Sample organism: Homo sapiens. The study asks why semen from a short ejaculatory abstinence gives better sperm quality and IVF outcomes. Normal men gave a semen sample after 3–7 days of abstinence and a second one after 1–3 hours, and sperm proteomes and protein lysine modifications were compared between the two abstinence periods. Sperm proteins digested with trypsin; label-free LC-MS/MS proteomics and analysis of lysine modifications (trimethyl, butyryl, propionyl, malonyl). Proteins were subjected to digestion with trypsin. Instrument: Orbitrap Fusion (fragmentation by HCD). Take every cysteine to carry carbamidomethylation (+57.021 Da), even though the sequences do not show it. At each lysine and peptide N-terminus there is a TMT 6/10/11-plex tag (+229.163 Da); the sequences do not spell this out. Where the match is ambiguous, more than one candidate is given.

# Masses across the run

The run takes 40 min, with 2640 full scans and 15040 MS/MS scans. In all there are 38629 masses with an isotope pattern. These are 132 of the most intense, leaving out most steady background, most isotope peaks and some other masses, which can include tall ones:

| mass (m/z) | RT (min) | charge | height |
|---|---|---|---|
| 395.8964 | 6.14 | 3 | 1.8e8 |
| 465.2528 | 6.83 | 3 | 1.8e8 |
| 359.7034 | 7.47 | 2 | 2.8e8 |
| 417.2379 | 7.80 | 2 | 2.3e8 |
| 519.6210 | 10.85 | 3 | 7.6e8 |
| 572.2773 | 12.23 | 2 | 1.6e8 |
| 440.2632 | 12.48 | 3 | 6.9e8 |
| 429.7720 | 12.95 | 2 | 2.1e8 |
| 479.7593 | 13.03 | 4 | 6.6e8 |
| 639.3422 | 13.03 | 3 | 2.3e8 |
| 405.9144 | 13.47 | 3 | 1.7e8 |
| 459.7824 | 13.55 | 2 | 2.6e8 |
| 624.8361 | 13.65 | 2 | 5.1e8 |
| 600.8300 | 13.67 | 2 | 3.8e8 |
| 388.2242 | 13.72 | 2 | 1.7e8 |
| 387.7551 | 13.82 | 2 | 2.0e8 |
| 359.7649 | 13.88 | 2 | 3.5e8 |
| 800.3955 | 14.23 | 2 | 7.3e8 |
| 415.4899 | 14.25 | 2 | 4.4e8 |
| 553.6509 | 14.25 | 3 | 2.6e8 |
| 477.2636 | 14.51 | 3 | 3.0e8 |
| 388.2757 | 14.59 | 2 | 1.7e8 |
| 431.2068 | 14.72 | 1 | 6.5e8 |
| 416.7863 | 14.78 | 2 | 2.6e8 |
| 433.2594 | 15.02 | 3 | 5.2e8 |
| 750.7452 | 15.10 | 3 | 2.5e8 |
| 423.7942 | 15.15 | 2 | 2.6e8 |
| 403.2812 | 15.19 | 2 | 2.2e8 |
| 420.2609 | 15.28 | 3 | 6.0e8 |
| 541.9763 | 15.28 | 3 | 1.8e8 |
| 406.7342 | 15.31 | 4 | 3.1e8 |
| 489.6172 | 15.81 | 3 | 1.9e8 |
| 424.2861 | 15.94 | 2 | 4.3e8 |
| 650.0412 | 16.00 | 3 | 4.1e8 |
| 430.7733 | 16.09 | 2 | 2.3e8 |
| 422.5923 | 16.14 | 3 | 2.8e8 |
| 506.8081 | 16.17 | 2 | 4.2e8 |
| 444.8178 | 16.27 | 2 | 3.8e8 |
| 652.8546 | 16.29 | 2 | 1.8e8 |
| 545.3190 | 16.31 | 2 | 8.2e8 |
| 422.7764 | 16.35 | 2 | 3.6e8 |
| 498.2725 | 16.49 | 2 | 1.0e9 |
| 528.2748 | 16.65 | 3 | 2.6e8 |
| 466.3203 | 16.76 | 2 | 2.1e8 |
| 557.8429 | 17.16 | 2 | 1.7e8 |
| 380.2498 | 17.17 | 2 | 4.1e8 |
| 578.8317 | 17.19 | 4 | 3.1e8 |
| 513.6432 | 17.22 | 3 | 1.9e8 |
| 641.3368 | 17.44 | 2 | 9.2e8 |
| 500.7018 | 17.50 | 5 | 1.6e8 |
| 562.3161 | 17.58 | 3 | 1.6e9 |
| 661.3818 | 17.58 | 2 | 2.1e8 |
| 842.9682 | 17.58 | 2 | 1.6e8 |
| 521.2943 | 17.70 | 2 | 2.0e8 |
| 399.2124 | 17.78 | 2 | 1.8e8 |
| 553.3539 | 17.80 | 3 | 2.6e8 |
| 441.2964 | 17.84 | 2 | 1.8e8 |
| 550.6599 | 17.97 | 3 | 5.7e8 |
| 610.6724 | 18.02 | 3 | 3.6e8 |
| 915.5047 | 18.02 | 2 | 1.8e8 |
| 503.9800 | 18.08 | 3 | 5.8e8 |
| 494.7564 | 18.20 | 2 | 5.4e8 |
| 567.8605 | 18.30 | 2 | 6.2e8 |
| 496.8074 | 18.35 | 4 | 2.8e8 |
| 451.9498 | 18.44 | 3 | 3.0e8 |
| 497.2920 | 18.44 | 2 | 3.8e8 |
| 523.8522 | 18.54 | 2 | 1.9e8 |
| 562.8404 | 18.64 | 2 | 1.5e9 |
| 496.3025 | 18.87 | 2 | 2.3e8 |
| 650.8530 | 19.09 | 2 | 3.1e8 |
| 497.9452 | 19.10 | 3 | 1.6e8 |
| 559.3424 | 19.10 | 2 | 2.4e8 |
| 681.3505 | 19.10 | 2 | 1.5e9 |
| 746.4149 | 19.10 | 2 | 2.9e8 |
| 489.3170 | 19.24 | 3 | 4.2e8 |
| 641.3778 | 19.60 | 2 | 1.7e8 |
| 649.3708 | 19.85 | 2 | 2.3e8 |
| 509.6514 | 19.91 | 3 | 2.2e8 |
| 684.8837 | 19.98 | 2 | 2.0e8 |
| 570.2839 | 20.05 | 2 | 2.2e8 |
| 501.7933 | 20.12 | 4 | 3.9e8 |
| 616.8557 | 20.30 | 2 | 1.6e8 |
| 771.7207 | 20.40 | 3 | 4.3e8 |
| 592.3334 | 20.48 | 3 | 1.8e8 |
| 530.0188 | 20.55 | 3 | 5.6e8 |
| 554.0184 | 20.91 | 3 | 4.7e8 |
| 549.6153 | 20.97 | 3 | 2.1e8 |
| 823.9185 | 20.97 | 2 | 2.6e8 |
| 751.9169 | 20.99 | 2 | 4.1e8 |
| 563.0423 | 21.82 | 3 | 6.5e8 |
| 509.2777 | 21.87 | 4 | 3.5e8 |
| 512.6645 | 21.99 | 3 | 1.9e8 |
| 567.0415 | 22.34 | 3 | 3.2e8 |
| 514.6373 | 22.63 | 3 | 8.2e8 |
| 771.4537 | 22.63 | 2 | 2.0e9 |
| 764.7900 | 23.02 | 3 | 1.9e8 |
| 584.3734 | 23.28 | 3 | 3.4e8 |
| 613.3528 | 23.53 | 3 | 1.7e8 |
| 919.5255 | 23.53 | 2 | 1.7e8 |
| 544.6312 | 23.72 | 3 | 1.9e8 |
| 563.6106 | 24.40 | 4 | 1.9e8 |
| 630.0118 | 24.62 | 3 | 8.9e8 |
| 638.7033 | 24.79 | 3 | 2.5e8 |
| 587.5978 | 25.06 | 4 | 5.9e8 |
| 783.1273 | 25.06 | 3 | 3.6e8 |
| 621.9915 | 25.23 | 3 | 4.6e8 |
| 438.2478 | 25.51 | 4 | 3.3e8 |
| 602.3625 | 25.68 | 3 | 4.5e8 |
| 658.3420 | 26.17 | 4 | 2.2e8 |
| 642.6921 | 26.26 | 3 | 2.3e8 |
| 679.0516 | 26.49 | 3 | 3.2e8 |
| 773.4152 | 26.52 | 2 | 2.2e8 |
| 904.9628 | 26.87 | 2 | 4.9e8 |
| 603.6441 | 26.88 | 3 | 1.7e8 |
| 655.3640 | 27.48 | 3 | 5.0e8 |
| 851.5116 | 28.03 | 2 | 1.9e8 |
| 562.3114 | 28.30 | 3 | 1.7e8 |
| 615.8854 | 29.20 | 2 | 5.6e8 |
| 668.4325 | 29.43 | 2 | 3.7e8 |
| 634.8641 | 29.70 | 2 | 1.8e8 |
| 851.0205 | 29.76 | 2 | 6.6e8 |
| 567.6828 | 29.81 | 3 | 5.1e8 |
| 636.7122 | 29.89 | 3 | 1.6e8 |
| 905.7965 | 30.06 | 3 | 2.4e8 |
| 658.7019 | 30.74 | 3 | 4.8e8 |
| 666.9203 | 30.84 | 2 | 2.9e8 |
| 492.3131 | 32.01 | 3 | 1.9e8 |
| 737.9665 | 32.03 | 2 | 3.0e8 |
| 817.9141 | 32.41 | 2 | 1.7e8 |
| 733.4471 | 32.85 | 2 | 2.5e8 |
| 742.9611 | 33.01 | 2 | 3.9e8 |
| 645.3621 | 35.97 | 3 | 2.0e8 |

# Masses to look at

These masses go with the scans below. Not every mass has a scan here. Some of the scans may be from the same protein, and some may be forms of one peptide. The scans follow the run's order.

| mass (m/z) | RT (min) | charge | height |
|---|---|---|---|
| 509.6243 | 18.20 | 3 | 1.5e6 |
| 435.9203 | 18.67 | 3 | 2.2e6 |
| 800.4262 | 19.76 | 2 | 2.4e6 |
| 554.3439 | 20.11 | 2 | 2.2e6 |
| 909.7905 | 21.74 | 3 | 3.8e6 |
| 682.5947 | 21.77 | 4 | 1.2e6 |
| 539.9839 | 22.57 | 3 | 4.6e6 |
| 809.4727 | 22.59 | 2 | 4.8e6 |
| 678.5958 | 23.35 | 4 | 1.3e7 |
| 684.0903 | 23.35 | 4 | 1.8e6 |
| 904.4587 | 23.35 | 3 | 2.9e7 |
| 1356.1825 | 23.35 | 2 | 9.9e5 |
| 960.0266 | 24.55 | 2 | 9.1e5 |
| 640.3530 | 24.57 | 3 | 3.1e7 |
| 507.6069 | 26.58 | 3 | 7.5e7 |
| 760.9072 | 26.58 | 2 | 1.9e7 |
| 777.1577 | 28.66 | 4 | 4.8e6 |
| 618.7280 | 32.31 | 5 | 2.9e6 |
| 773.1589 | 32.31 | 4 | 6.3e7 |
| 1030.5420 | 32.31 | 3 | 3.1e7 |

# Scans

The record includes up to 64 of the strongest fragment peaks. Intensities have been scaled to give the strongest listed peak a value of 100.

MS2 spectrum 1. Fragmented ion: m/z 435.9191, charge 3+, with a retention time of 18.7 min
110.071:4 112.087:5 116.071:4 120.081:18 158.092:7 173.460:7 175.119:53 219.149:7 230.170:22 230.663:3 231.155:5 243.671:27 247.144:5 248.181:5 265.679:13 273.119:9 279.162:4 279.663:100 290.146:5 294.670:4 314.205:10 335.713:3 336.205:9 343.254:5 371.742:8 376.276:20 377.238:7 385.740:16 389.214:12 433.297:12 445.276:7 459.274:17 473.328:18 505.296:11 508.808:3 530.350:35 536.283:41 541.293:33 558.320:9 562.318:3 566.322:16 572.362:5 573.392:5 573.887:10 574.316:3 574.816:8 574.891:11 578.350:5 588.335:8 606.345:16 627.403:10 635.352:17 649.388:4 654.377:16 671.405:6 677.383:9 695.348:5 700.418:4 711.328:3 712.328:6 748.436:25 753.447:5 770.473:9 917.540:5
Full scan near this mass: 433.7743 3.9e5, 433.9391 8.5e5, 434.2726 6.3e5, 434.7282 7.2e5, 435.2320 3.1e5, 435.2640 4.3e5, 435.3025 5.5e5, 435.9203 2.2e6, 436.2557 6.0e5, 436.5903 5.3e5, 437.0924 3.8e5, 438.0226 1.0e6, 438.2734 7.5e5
Rank 1: RGDIVFVDR (confidence 0.99)
Source protein: Serine palmitoyltransferase 1 (SPTLC1, O15269)
Peak annotations: 112.087: immonium R-NH3, 120.081: immonium F, 158.092: y1-NH3, 175.119: y1, 219.149: VF-CO internal, 230.170: cleaved tag, 247.144: VF internal, 273.119: y2-NH3, 279.663: b3++, 290.146: y2, 336.205: b4++, 385.740: b5++, 389.214: y3, 459.274: b6++, 508.808: b7++, 536.283: y4, 541.293: b3-NH3, 558.320: b3, 566.322: b8++, 635.352: y5, 654.377: b4-NH3, 671.405: b4, 748.436: y6, 753.447: b5-NH3, 770.473: b5, 917.540: b6

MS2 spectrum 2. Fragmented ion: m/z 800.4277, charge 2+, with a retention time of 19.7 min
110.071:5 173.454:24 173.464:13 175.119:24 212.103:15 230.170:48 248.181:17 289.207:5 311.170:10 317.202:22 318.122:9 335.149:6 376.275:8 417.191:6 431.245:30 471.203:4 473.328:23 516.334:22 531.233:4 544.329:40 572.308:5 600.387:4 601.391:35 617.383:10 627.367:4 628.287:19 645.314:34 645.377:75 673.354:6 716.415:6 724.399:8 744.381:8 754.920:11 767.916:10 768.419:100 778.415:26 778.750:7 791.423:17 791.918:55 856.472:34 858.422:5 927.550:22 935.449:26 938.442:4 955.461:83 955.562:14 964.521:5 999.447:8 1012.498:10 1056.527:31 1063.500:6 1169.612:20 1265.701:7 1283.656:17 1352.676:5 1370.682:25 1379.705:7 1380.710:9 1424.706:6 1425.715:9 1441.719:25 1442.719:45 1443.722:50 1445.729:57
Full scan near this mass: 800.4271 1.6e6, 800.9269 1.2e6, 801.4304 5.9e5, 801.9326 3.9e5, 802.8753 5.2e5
Rank 1: SNLTPNVPNVCR (confidence 0.99)
Source protein: Sperm acrosome membrane-associated protein 3 (SPACA3, Q8IXA5)
Peak annotations: 175.119: y1, 212.103: PN internal, 230.170: cleaved tag, 289.207: a1, 311.170: PNV internal, 317.202: b1, 318.122: y2-NH3, 335.149: y2, 417.191: y3-NH3, 431.245: b2, 471.203: PNVC internal, 516.334: a3, 531.233: y4-NH3, 544.329: b3, 617.383: a4, 627.367: b4-H2O, 628.287: y5-NH3, 645.314: y5, 645.377: b4, 744.381: y6, 791.423: precursor-H2O++, 791.918: precursor-NH3++, 856.472: b6, 858.422: y7, 938.442: y8-NH3, 1056.527: y9, 1169.612: y10, 1265.701: b10, 1283.656: y11

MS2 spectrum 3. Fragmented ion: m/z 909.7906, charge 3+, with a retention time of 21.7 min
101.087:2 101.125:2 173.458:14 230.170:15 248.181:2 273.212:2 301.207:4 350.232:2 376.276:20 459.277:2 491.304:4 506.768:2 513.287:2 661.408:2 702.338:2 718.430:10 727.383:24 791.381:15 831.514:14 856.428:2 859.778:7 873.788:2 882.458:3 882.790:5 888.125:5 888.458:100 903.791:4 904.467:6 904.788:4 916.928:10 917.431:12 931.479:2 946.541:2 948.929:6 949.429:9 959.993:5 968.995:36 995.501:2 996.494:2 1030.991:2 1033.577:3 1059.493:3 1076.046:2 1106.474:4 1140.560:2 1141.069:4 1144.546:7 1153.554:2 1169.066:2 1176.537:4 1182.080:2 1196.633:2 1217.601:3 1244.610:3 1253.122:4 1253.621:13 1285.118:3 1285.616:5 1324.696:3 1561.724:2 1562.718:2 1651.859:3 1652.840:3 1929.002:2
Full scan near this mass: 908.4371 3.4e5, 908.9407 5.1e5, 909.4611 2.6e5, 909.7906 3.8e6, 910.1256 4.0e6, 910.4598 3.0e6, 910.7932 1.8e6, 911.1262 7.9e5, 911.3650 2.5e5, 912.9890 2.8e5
Rank 1: AM(ox)EVDERPTEQYSDIGGLDK (confidence 0.99)
Source protein: 26S proteasome regulatory subunit 6A (PSMC3, P17980)
Peak annotations: 230.170: cleaved tag, 273.212: a1, 301.207: b1, 376.276: y1, 491.304: y2, 513.287: b3-CH4SO, 661.408: y4, 702.338: b10++, 718.430: y5, 727.383: b5-CH4SO, 791.381: b5, 831.514: y6, 856.428: b6-CH4SO, 888.458: precursor-CH4SO+++, 903.791: precursor-H2O+++, 904.467: y14++, 946.541: y7, 948.929: b14++, 949.429: b14++ M+1, 959.993: y15-H2O++, 968.995: y15++, 1033.577: y8, 1059.493: b7-NH3, 1076.046: y17++, 1140.560: y18++, 1141.069: y18++ M+1, 1176.537: b19++, 1196.633: y9, 1324.696: y10

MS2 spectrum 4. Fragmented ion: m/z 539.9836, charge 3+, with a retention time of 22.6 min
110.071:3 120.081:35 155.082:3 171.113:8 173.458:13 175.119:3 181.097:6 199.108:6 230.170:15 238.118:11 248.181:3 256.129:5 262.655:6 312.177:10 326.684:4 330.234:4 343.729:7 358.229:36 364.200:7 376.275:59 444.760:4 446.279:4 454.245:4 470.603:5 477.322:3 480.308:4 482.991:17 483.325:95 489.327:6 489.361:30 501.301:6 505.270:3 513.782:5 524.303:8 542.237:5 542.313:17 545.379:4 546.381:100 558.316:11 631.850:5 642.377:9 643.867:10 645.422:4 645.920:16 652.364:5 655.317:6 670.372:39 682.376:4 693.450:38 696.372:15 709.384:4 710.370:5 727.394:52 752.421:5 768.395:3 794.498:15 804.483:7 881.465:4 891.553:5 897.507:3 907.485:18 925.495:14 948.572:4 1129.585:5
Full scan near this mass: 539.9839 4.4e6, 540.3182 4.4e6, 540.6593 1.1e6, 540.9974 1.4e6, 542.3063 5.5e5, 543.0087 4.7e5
Rank 1: QPSQGPTFGIK (confidence 0.99)
Source protein: C-1-tetrahydrofolate synthase, cytoplasmic (MTHFD1, P11586)
Peak annotations: 120.081: immonium F, 155.082: GP internal, 171.113: GI internal, 181.097: PT-H2O internal, 199.108: PT internal, 230.170: cleaved tag, 238.118: GPT-H2O internal, 256.129: GPT internal, 330.234: a1, 358.229: b1, 376.275: y1, 446.279: y6++, 489.361: y2, 524.303: b3-H2O, 542.313: b3, 546.381: y3, 642.377: a4, 652.364: b4-H2O, 670.372: b4, 693.450: y4, 709.384: b5-H2O, 710.370: b5-NH3, 727.394: b5, 794.498: y5, 891.553: y6, 907.485: b7-H2O, 925.495: b7, 948.572: y7, 1129.585: b9

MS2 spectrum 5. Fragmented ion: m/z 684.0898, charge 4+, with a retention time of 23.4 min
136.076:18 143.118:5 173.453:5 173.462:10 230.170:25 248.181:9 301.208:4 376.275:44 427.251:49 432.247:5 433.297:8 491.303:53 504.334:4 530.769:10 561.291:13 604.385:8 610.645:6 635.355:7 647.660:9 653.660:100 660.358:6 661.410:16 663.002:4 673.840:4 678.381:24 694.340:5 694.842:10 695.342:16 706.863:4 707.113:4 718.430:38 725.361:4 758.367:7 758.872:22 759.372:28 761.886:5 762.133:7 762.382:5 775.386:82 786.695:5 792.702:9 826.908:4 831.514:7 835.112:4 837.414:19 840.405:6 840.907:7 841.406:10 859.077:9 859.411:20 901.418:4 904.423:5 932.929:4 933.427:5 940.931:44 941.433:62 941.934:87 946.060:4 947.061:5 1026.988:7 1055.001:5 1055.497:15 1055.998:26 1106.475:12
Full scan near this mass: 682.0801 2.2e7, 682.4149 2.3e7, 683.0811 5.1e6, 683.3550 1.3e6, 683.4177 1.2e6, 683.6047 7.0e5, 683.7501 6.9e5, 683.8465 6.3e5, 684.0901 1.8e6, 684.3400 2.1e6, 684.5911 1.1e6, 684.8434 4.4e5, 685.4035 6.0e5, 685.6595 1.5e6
Relative to scan 3, this peptide measures about 5.98 Da heavier. Shared peaks include that scan's b1, y1, y2, y4, y5 and y6.
Rank 1: AMEVDERPTEQYSDIGGLDK + a sodium ion in place of a proton (+21.982 Da) (site open) (confidence 0.90)
Source protein: 26S proteasome regulatory subunit 6A (PSMC3, P17980)
Peak annotations: 136.076: immonium Y, 230.170: cleaved tag, 301.208: b1, 376.275: y1, 432.247: b2, 491.303: y2, 530.769: b7++, 561.291: b3, 604.385: y3, 610.645: y14+++, 653.660: y15+++, 660.358: b4, 661.410: y4, 673.840: y10++, 694.340: b10++, 718.430: y5, 758.367: b11++, 775.386: b5, 831.514: y6, 837.414: y13++, 904.423: b6

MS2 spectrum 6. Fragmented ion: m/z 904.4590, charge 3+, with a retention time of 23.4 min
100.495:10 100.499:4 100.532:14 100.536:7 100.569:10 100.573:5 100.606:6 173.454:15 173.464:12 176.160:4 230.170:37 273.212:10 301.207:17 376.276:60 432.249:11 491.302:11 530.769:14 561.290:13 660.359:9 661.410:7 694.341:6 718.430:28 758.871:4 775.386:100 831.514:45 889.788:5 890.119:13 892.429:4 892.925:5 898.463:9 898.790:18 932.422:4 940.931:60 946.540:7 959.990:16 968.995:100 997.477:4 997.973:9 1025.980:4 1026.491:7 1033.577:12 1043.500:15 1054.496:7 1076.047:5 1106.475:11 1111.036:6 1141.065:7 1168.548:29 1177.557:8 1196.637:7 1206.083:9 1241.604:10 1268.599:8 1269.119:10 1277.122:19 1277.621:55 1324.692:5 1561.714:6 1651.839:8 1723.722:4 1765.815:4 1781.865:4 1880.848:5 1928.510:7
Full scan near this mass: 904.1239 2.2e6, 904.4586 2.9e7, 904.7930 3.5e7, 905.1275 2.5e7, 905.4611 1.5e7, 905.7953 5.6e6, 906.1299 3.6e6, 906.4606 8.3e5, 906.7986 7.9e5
Against scan 3, this peptide measures about 15.99 Da lighter. Shared peaks include scan 3's y5, y6, y7, y8, y9, y10, y15++ and y17++. Shifted by that mass, divided by the ion's charge: that scan's b5 to 775.386, b10++ to 694.341, b14++ to 940.931, b19++ to 1168.548.
Rank 1: AMEVDERPTEQYSDIGGLDK (confidence 0.99)
Source protein: 26S proteasome regulatory subunit 6A (PSMC3, P17980)
Peak annotations: 230.170: cleaved tag, 273.212: a1, 301.207: b1, 376.276: y1, 432.249: b2, 491.302: y2, 530.769: b7++, 561.290: b3, 660.359: b4, 661.410: y4, 694.341: b10++, 718.430: y5, 775.386: b5, 831.514: y6, 898.463: precursor-H2O+++, 898.790: precursor-NH3+++, 932.422: b14-NH3++, 940.931: b14++, 946.540: y7, 959.990: y15-H2O++, 968.995: y15++, 997.477: b15++, 1025.980: b16++, 1026.491: b16++ M+1, 1033.577: y8, 1043.500: b7-NH3, 1054.496: b17++, 1076.047: y17++, 1111.036: b18++, 1168.548: b19++, 1196.637: y9, 1206.083: y19++, 1241.604: b9-NH3, 1324.692: y10, 1651.839: y13, 1765.815: b13, 1880.848: b14

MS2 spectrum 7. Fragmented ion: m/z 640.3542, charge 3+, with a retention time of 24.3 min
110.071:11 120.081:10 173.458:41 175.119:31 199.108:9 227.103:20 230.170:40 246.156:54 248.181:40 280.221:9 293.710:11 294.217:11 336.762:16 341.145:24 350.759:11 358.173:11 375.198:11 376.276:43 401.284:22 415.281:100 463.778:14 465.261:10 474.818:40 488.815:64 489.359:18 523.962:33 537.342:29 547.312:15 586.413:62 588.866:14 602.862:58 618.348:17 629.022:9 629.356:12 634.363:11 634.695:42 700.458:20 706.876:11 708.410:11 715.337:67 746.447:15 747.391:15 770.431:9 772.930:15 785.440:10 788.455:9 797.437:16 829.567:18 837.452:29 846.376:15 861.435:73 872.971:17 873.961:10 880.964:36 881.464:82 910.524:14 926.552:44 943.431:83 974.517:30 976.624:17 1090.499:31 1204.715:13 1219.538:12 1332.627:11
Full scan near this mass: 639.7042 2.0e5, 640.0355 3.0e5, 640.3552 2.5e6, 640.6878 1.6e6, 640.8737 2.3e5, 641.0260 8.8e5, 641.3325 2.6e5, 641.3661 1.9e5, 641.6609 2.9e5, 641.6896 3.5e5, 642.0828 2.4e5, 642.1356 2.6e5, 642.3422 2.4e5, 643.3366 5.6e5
Rank 1: KIEFPMPNEEAR (confidence 0.99)
Source protein: 26S proteasome regulatory subunit 6A (PSMC3, P17980)
Peak annotations: 120.081: immonium F, 175.119: y1, 230.170: cleaved tag, 246.156: y2, 294.217: b1++, 341.145: PNE internal, 350.759: b2++, 358.173: y6++, 375.198: y3, 415.281: b3++, 488.815: b4++, 537.342: b5++, 602.862: b6++, 708.410: b8++, 715.337: y6, 772.930: b9++, 837.452: b10++, 846.376: y7, 872.971: b11++, 943.431: y8, 976.624: b4, 1090.499: y9, 1204.715: b6, 1219.538: y10, 1332.627: y11

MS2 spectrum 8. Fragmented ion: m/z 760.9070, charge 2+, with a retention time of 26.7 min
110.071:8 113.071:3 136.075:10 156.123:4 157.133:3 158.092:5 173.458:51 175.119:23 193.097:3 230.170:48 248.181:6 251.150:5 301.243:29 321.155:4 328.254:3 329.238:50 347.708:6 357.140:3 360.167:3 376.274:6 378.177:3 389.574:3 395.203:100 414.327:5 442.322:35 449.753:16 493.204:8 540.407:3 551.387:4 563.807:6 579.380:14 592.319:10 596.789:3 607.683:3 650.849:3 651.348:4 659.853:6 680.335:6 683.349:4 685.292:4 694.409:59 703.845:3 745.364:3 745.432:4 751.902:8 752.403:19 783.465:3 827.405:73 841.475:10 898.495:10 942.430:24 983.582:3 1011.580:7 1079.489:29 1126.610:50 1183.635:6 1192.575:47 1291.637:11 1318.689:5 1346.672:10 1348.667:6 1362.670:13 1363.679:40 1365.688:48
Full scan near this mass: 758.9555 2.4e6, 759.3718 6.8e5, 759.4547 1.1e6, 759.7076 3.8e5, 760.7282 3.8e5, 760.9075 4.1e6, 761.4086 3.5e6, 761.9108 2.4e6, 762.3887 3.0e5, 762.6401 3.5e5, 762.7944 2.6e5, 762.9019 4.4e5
Rank 1: VLHDFGLDGYR (confidence 0.99)
Source protein: Sperm acrosome membrane-associated protein 3 (SPACA3, Q8IXA5)
Peak annotations: 110.071: immonium H, 136.075: immonium Y, 158.092: y1-NH3, 175.119: y1, 230.170: cleaved tag, 251.150: LH internal, 301.243: a1, 321.155: y2-NH3, 329.238: b1, 378.177: y3-NH3, 395.203: y3, 414.327: a2, 442.322: b2, 449.753: b6++, 493.204: y4-NH3, 551.387: a3, 563.807: b8++, 579.380: b3, 592.319: b9++, 596.789: y10++, 680.335: y6, 694.409: b4, 751.902: precursor-H2O++, 827.405: y7, 841.475: b5, 898.495: b6, 942.430: y8, 983.582: a7, 1011.580: b7, 1079.489: y9, 1126.610: b8, 1183.635: b9, 1192.575: y10

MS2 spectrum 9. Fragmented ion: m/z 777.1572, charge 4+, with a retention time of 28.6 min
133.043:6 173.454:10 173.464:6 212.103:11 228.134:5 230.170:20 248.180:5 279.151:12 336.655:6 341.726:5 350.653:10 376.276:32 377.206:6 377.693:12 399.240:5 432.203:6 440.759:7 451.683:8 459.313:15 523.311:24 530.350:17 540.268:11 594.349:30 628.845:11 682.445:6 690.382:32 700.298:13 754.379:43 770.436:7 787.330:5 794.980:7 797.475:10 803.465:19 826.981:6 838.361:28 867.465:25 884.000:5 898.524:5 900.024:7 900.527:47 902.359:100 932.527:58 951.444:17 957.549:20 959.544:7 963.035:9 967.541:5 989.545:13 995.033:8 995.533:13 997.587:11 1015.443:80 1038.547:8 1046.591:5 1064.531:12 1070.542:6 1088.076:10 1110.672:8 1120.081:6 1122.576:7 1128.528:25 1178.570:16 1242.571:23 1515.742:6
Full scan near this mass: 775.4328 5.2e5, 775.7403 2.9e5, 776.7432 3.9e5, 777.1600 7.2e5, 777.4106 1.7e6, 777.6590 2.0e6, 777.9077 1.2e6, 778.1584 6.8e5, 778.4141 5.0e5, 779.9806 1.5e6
Rank 1: M(ox)YCSDLLNPNLKDTVICAM(ox)K (confidence 0.99)
Source protein: Sperm acrosome membrane-associated protein 3 (SPACA3, Q8IXA5)
Peak annotations: 133.043: immonium C(cam), 212.103: NP internal, 228.134: LN internal, 230.170: cleaved tag, 376.276: y1, 377.206: b1, 377.693: y4++, 459.313: y2-CH4SO, 523.311: y2, 530.350: y3-CH4SO, 540.268: b2, 594.349: y3, 682.445: PNLK internal, 690.382: y4-CH4SO, 700.298: b3, 754.379: y4, 770.436: y9++, 787.330: b4, 794.980: y10-CH4SO++, 797.475: PNLKD internal, 803.465: y5-CH4SO, 826.981: y10++, 838.361: b5-CH4SO, 867.465: y5, 884.000: y11++, 898.524: PNLKDT internal, 900.527: y12-CH4SO++, 902.359: b5, 932.527: y12++, 951.444: b6-CH4SO, 957.549: y13-CH4SO++, 989.545: y13++, 1015.443: b6, 1064.531: b7-CH4SO, 1070.542: b14++, 1120.081: b15++, 1128.528: b7, 1178.570: b8-CH4SO, 1242.571: b8

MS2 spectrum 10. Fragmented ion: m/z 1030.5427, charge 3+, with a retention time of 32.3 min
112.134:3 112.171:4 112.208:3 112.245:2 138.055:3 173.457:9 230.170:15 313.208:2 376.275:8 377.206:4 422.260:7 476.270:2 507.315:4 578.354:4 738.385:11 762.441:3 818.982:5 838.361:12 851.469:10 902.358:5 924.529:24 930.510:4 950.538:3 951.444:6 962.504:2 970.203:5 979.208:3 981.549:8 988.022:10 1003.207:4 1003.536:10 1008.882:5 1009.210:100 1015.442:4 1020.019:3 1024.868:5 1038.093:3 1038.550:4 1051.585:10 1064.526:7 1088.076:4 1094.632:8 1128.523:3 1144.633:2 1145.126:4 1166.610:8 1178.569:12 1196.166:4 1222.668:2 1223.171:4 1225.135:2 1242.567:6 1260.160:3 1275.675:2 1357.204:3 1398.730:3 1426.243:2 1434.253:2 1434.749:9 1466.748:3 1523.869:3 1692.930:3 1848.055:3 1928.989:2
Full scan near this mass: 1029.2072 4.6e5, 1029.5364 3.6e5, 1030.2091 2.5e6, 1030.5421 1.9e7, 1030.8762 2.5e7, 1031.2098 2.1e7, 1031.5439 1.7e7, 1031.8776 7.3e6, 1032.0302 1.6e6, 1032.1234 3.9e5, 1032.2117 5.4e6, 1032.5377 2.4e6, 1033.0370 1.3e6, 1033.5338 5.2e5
Compared with scan 9, this peptide measures about 15.99 Da lighter. Recurring here: scan 9's b1, b5, b6, b7, b8 and y1. Moved by the same mass, divided by the ion's charge: scan 9's y2 to 507.315, y3 to 578.354, y4 to 738.385, y5 to 851.469, y9++ to 762.441.
Rank 1: M(ox)YCSDLLNPNLKDTVICAMK (confidence 0.99)
Source protein: Sperm acrosome membrane-associated protein 3 (SPACA3, Q8IXA5)
Peak annotations: 230.170: cleaved tag, 376.275: y1, 377.206: b1, 476.270: b2-CH4SO, 507.315: y2, 578.354: y3, 738.385: y4, 762.441: y9++, 818.982: y10++, 838.361: b5-CH4SO, 851.469: y5, 902.358: b5, 924.529: y12++, 950.538: y6, 951.444: b6-CH4SO, 962.504: b12++, 981.549: y13++, 1009.210: precursor-CH4SO+++, 1015.442: b6, 1020.019: b13++, 1024.868: precursor-NH3+++, 1038.093: y14++, 1051.585: y7, 1064.526: b7-CH4SO, 1094.632: y15++, 1128.523: b7, 1166.610: y8, 1178.569: b8-CH4SO, 1242.567: b8, 1275.675: y18++, 1357.204: y19++, 1523.869: y9, 1848.055: y12

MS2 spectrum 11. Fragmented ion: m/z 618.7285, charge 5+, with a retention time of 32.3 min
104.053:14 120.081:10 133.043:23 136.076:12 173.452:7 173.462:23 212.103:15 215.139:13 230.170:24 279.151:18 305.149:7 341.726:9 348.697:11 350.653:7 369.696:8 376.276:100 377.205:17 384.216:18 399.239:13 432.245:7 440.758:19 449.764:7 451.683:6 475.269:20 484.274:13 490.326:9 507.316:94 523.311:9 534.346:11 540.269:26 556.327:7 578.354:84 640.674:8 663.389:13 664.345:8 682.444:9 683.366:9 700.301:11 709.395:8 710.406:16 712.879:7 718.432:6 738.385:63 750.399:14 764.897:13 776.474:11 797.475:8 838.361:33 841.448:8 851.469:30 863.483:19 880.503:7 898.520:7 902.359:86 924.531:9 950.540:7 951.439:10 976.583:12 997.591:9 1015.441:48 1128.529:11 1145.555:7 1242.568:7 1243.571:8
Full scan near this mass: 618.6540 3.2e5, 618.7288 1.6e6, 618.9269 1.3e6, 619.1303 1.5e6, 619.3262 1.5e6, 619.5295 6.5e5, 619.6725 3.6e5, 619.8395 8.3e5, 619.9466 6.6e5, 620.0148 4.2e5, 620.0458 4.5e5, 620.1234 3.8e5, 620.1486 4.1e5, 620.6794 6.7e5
The same neutral mass as scan 10, at another charge and at about the same time. Shared peaks include scan 10's b8, y1, y2, y3, y4, y5, y6 and y12++.
Rank 1: M(ox)YCSDLLNPNLKDTVICAMK (confidence 0.99)
Source protein: Sperm acrosome membrane-associated protein 3 (SPACA3, Q8IXA5)
Peak annotations: 104.053: immonium M, 133.043: immonium C(cam), 136.076: immonium Y, 212.103: NP internal, 230.170: cleaved tag, 369.696: y4++, 376.276: y1, 377.205: b1, 507.316: y2, 540.269: b2, 578.354: y3, 682.444: PNLK internal, 700.301: b3, 738.385: y4, 797.475: PNLKD internal, 838.361: b5-CH4SO, 851.469: y5, 898.520: PNLKDT internal, 902.359: b5, 924.531: y12++, 950.540: y6, 951.439: b6-CH4SO, 1015.441: b6, 1128.529: b7, 1242.568: b8, 1243.571: b8 M+1

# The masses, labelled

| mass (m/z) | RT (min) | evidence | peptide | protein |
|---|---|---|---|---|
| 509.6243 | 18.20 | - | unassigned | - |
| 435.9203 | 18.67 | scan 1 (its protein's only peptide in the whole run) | RGDIVFVDR | SPTLC1 (rests on one peptide) |
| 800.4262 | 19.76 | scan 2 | SNLTPNVPNVCR | SPACA3 |
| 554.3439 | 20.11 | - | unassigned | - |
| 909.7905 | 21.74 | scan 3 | AM(ox)EVDERPTEQYSDIGGLDK | PSMC3 |
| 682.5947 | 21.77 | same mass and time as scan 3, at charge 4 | AM(ox)EVDERPTEQYSDIGGLDK | PSMC3 |
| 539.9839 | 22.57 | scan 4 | QPSQGPTFGIK | MTHFD1 |
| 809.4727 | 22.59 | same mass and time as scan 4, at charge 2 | QPSQGPTFGIK | MTHFD1 |
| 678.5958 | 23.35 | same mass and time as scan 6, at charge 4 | AMEVDERPTEQYSDIGGLDK | PSMC3 |
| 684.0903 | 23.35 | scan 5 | AMEVDERPTEQYSDIGGLDK + a sodium ion in place of a proton (+21.982 Da) (site open) | PSMC3 |
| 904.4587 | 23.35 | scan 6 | AMEVDERPTEQYSDIGGLDK | PSMC3 |
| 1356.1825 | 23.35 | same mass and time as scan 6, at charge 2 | AMEVDERPTEQYSDIGGLDK | PSMC3 |
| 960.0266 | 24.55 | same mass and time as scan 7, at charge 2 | KIEFPMPNEEAR | PSMC3 |
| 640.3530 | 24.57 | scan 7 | KIEFPMPNEEAR | PSMC3 |
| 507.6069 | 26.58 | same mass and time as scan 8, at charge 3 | VLHDFGLDGYR | SPACA3 |
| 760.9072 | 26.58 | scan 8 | VLHDFGLDGYR | SPACA3 |
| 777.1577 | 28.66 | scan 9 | M(ox)YCSDLLNPNLKDTVICAM(ox)K | SPACA3 |
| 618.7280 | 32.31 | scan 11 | M(ox)YCSDLLNPNLKDTVICAMK | SPACA3 |
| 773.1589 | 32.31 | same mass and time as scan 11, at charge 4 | M(ox)YCSDLLNPNLKDTVICAMK | SPACA3 |
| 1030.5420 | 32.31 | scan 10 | M(ox)YCSDLLNPNLKDTVICAMK | SPACA3 |

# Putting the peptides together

- Scans 2, 8, 9, 10 and 11: 3 peptides of Sperm acrosome membrane-associated protein 3 (SPACA3, Q8IXA5). These scans cover residues 98-108 and 152-183 of its 215 residues.
- Scans 3, 5, 6 and 7: 2 peptides of 26S proteasome regulatory subunit 6A (PSMC3, P17980). These scans cover residues 174-193 and 351-362 of its 439 residues.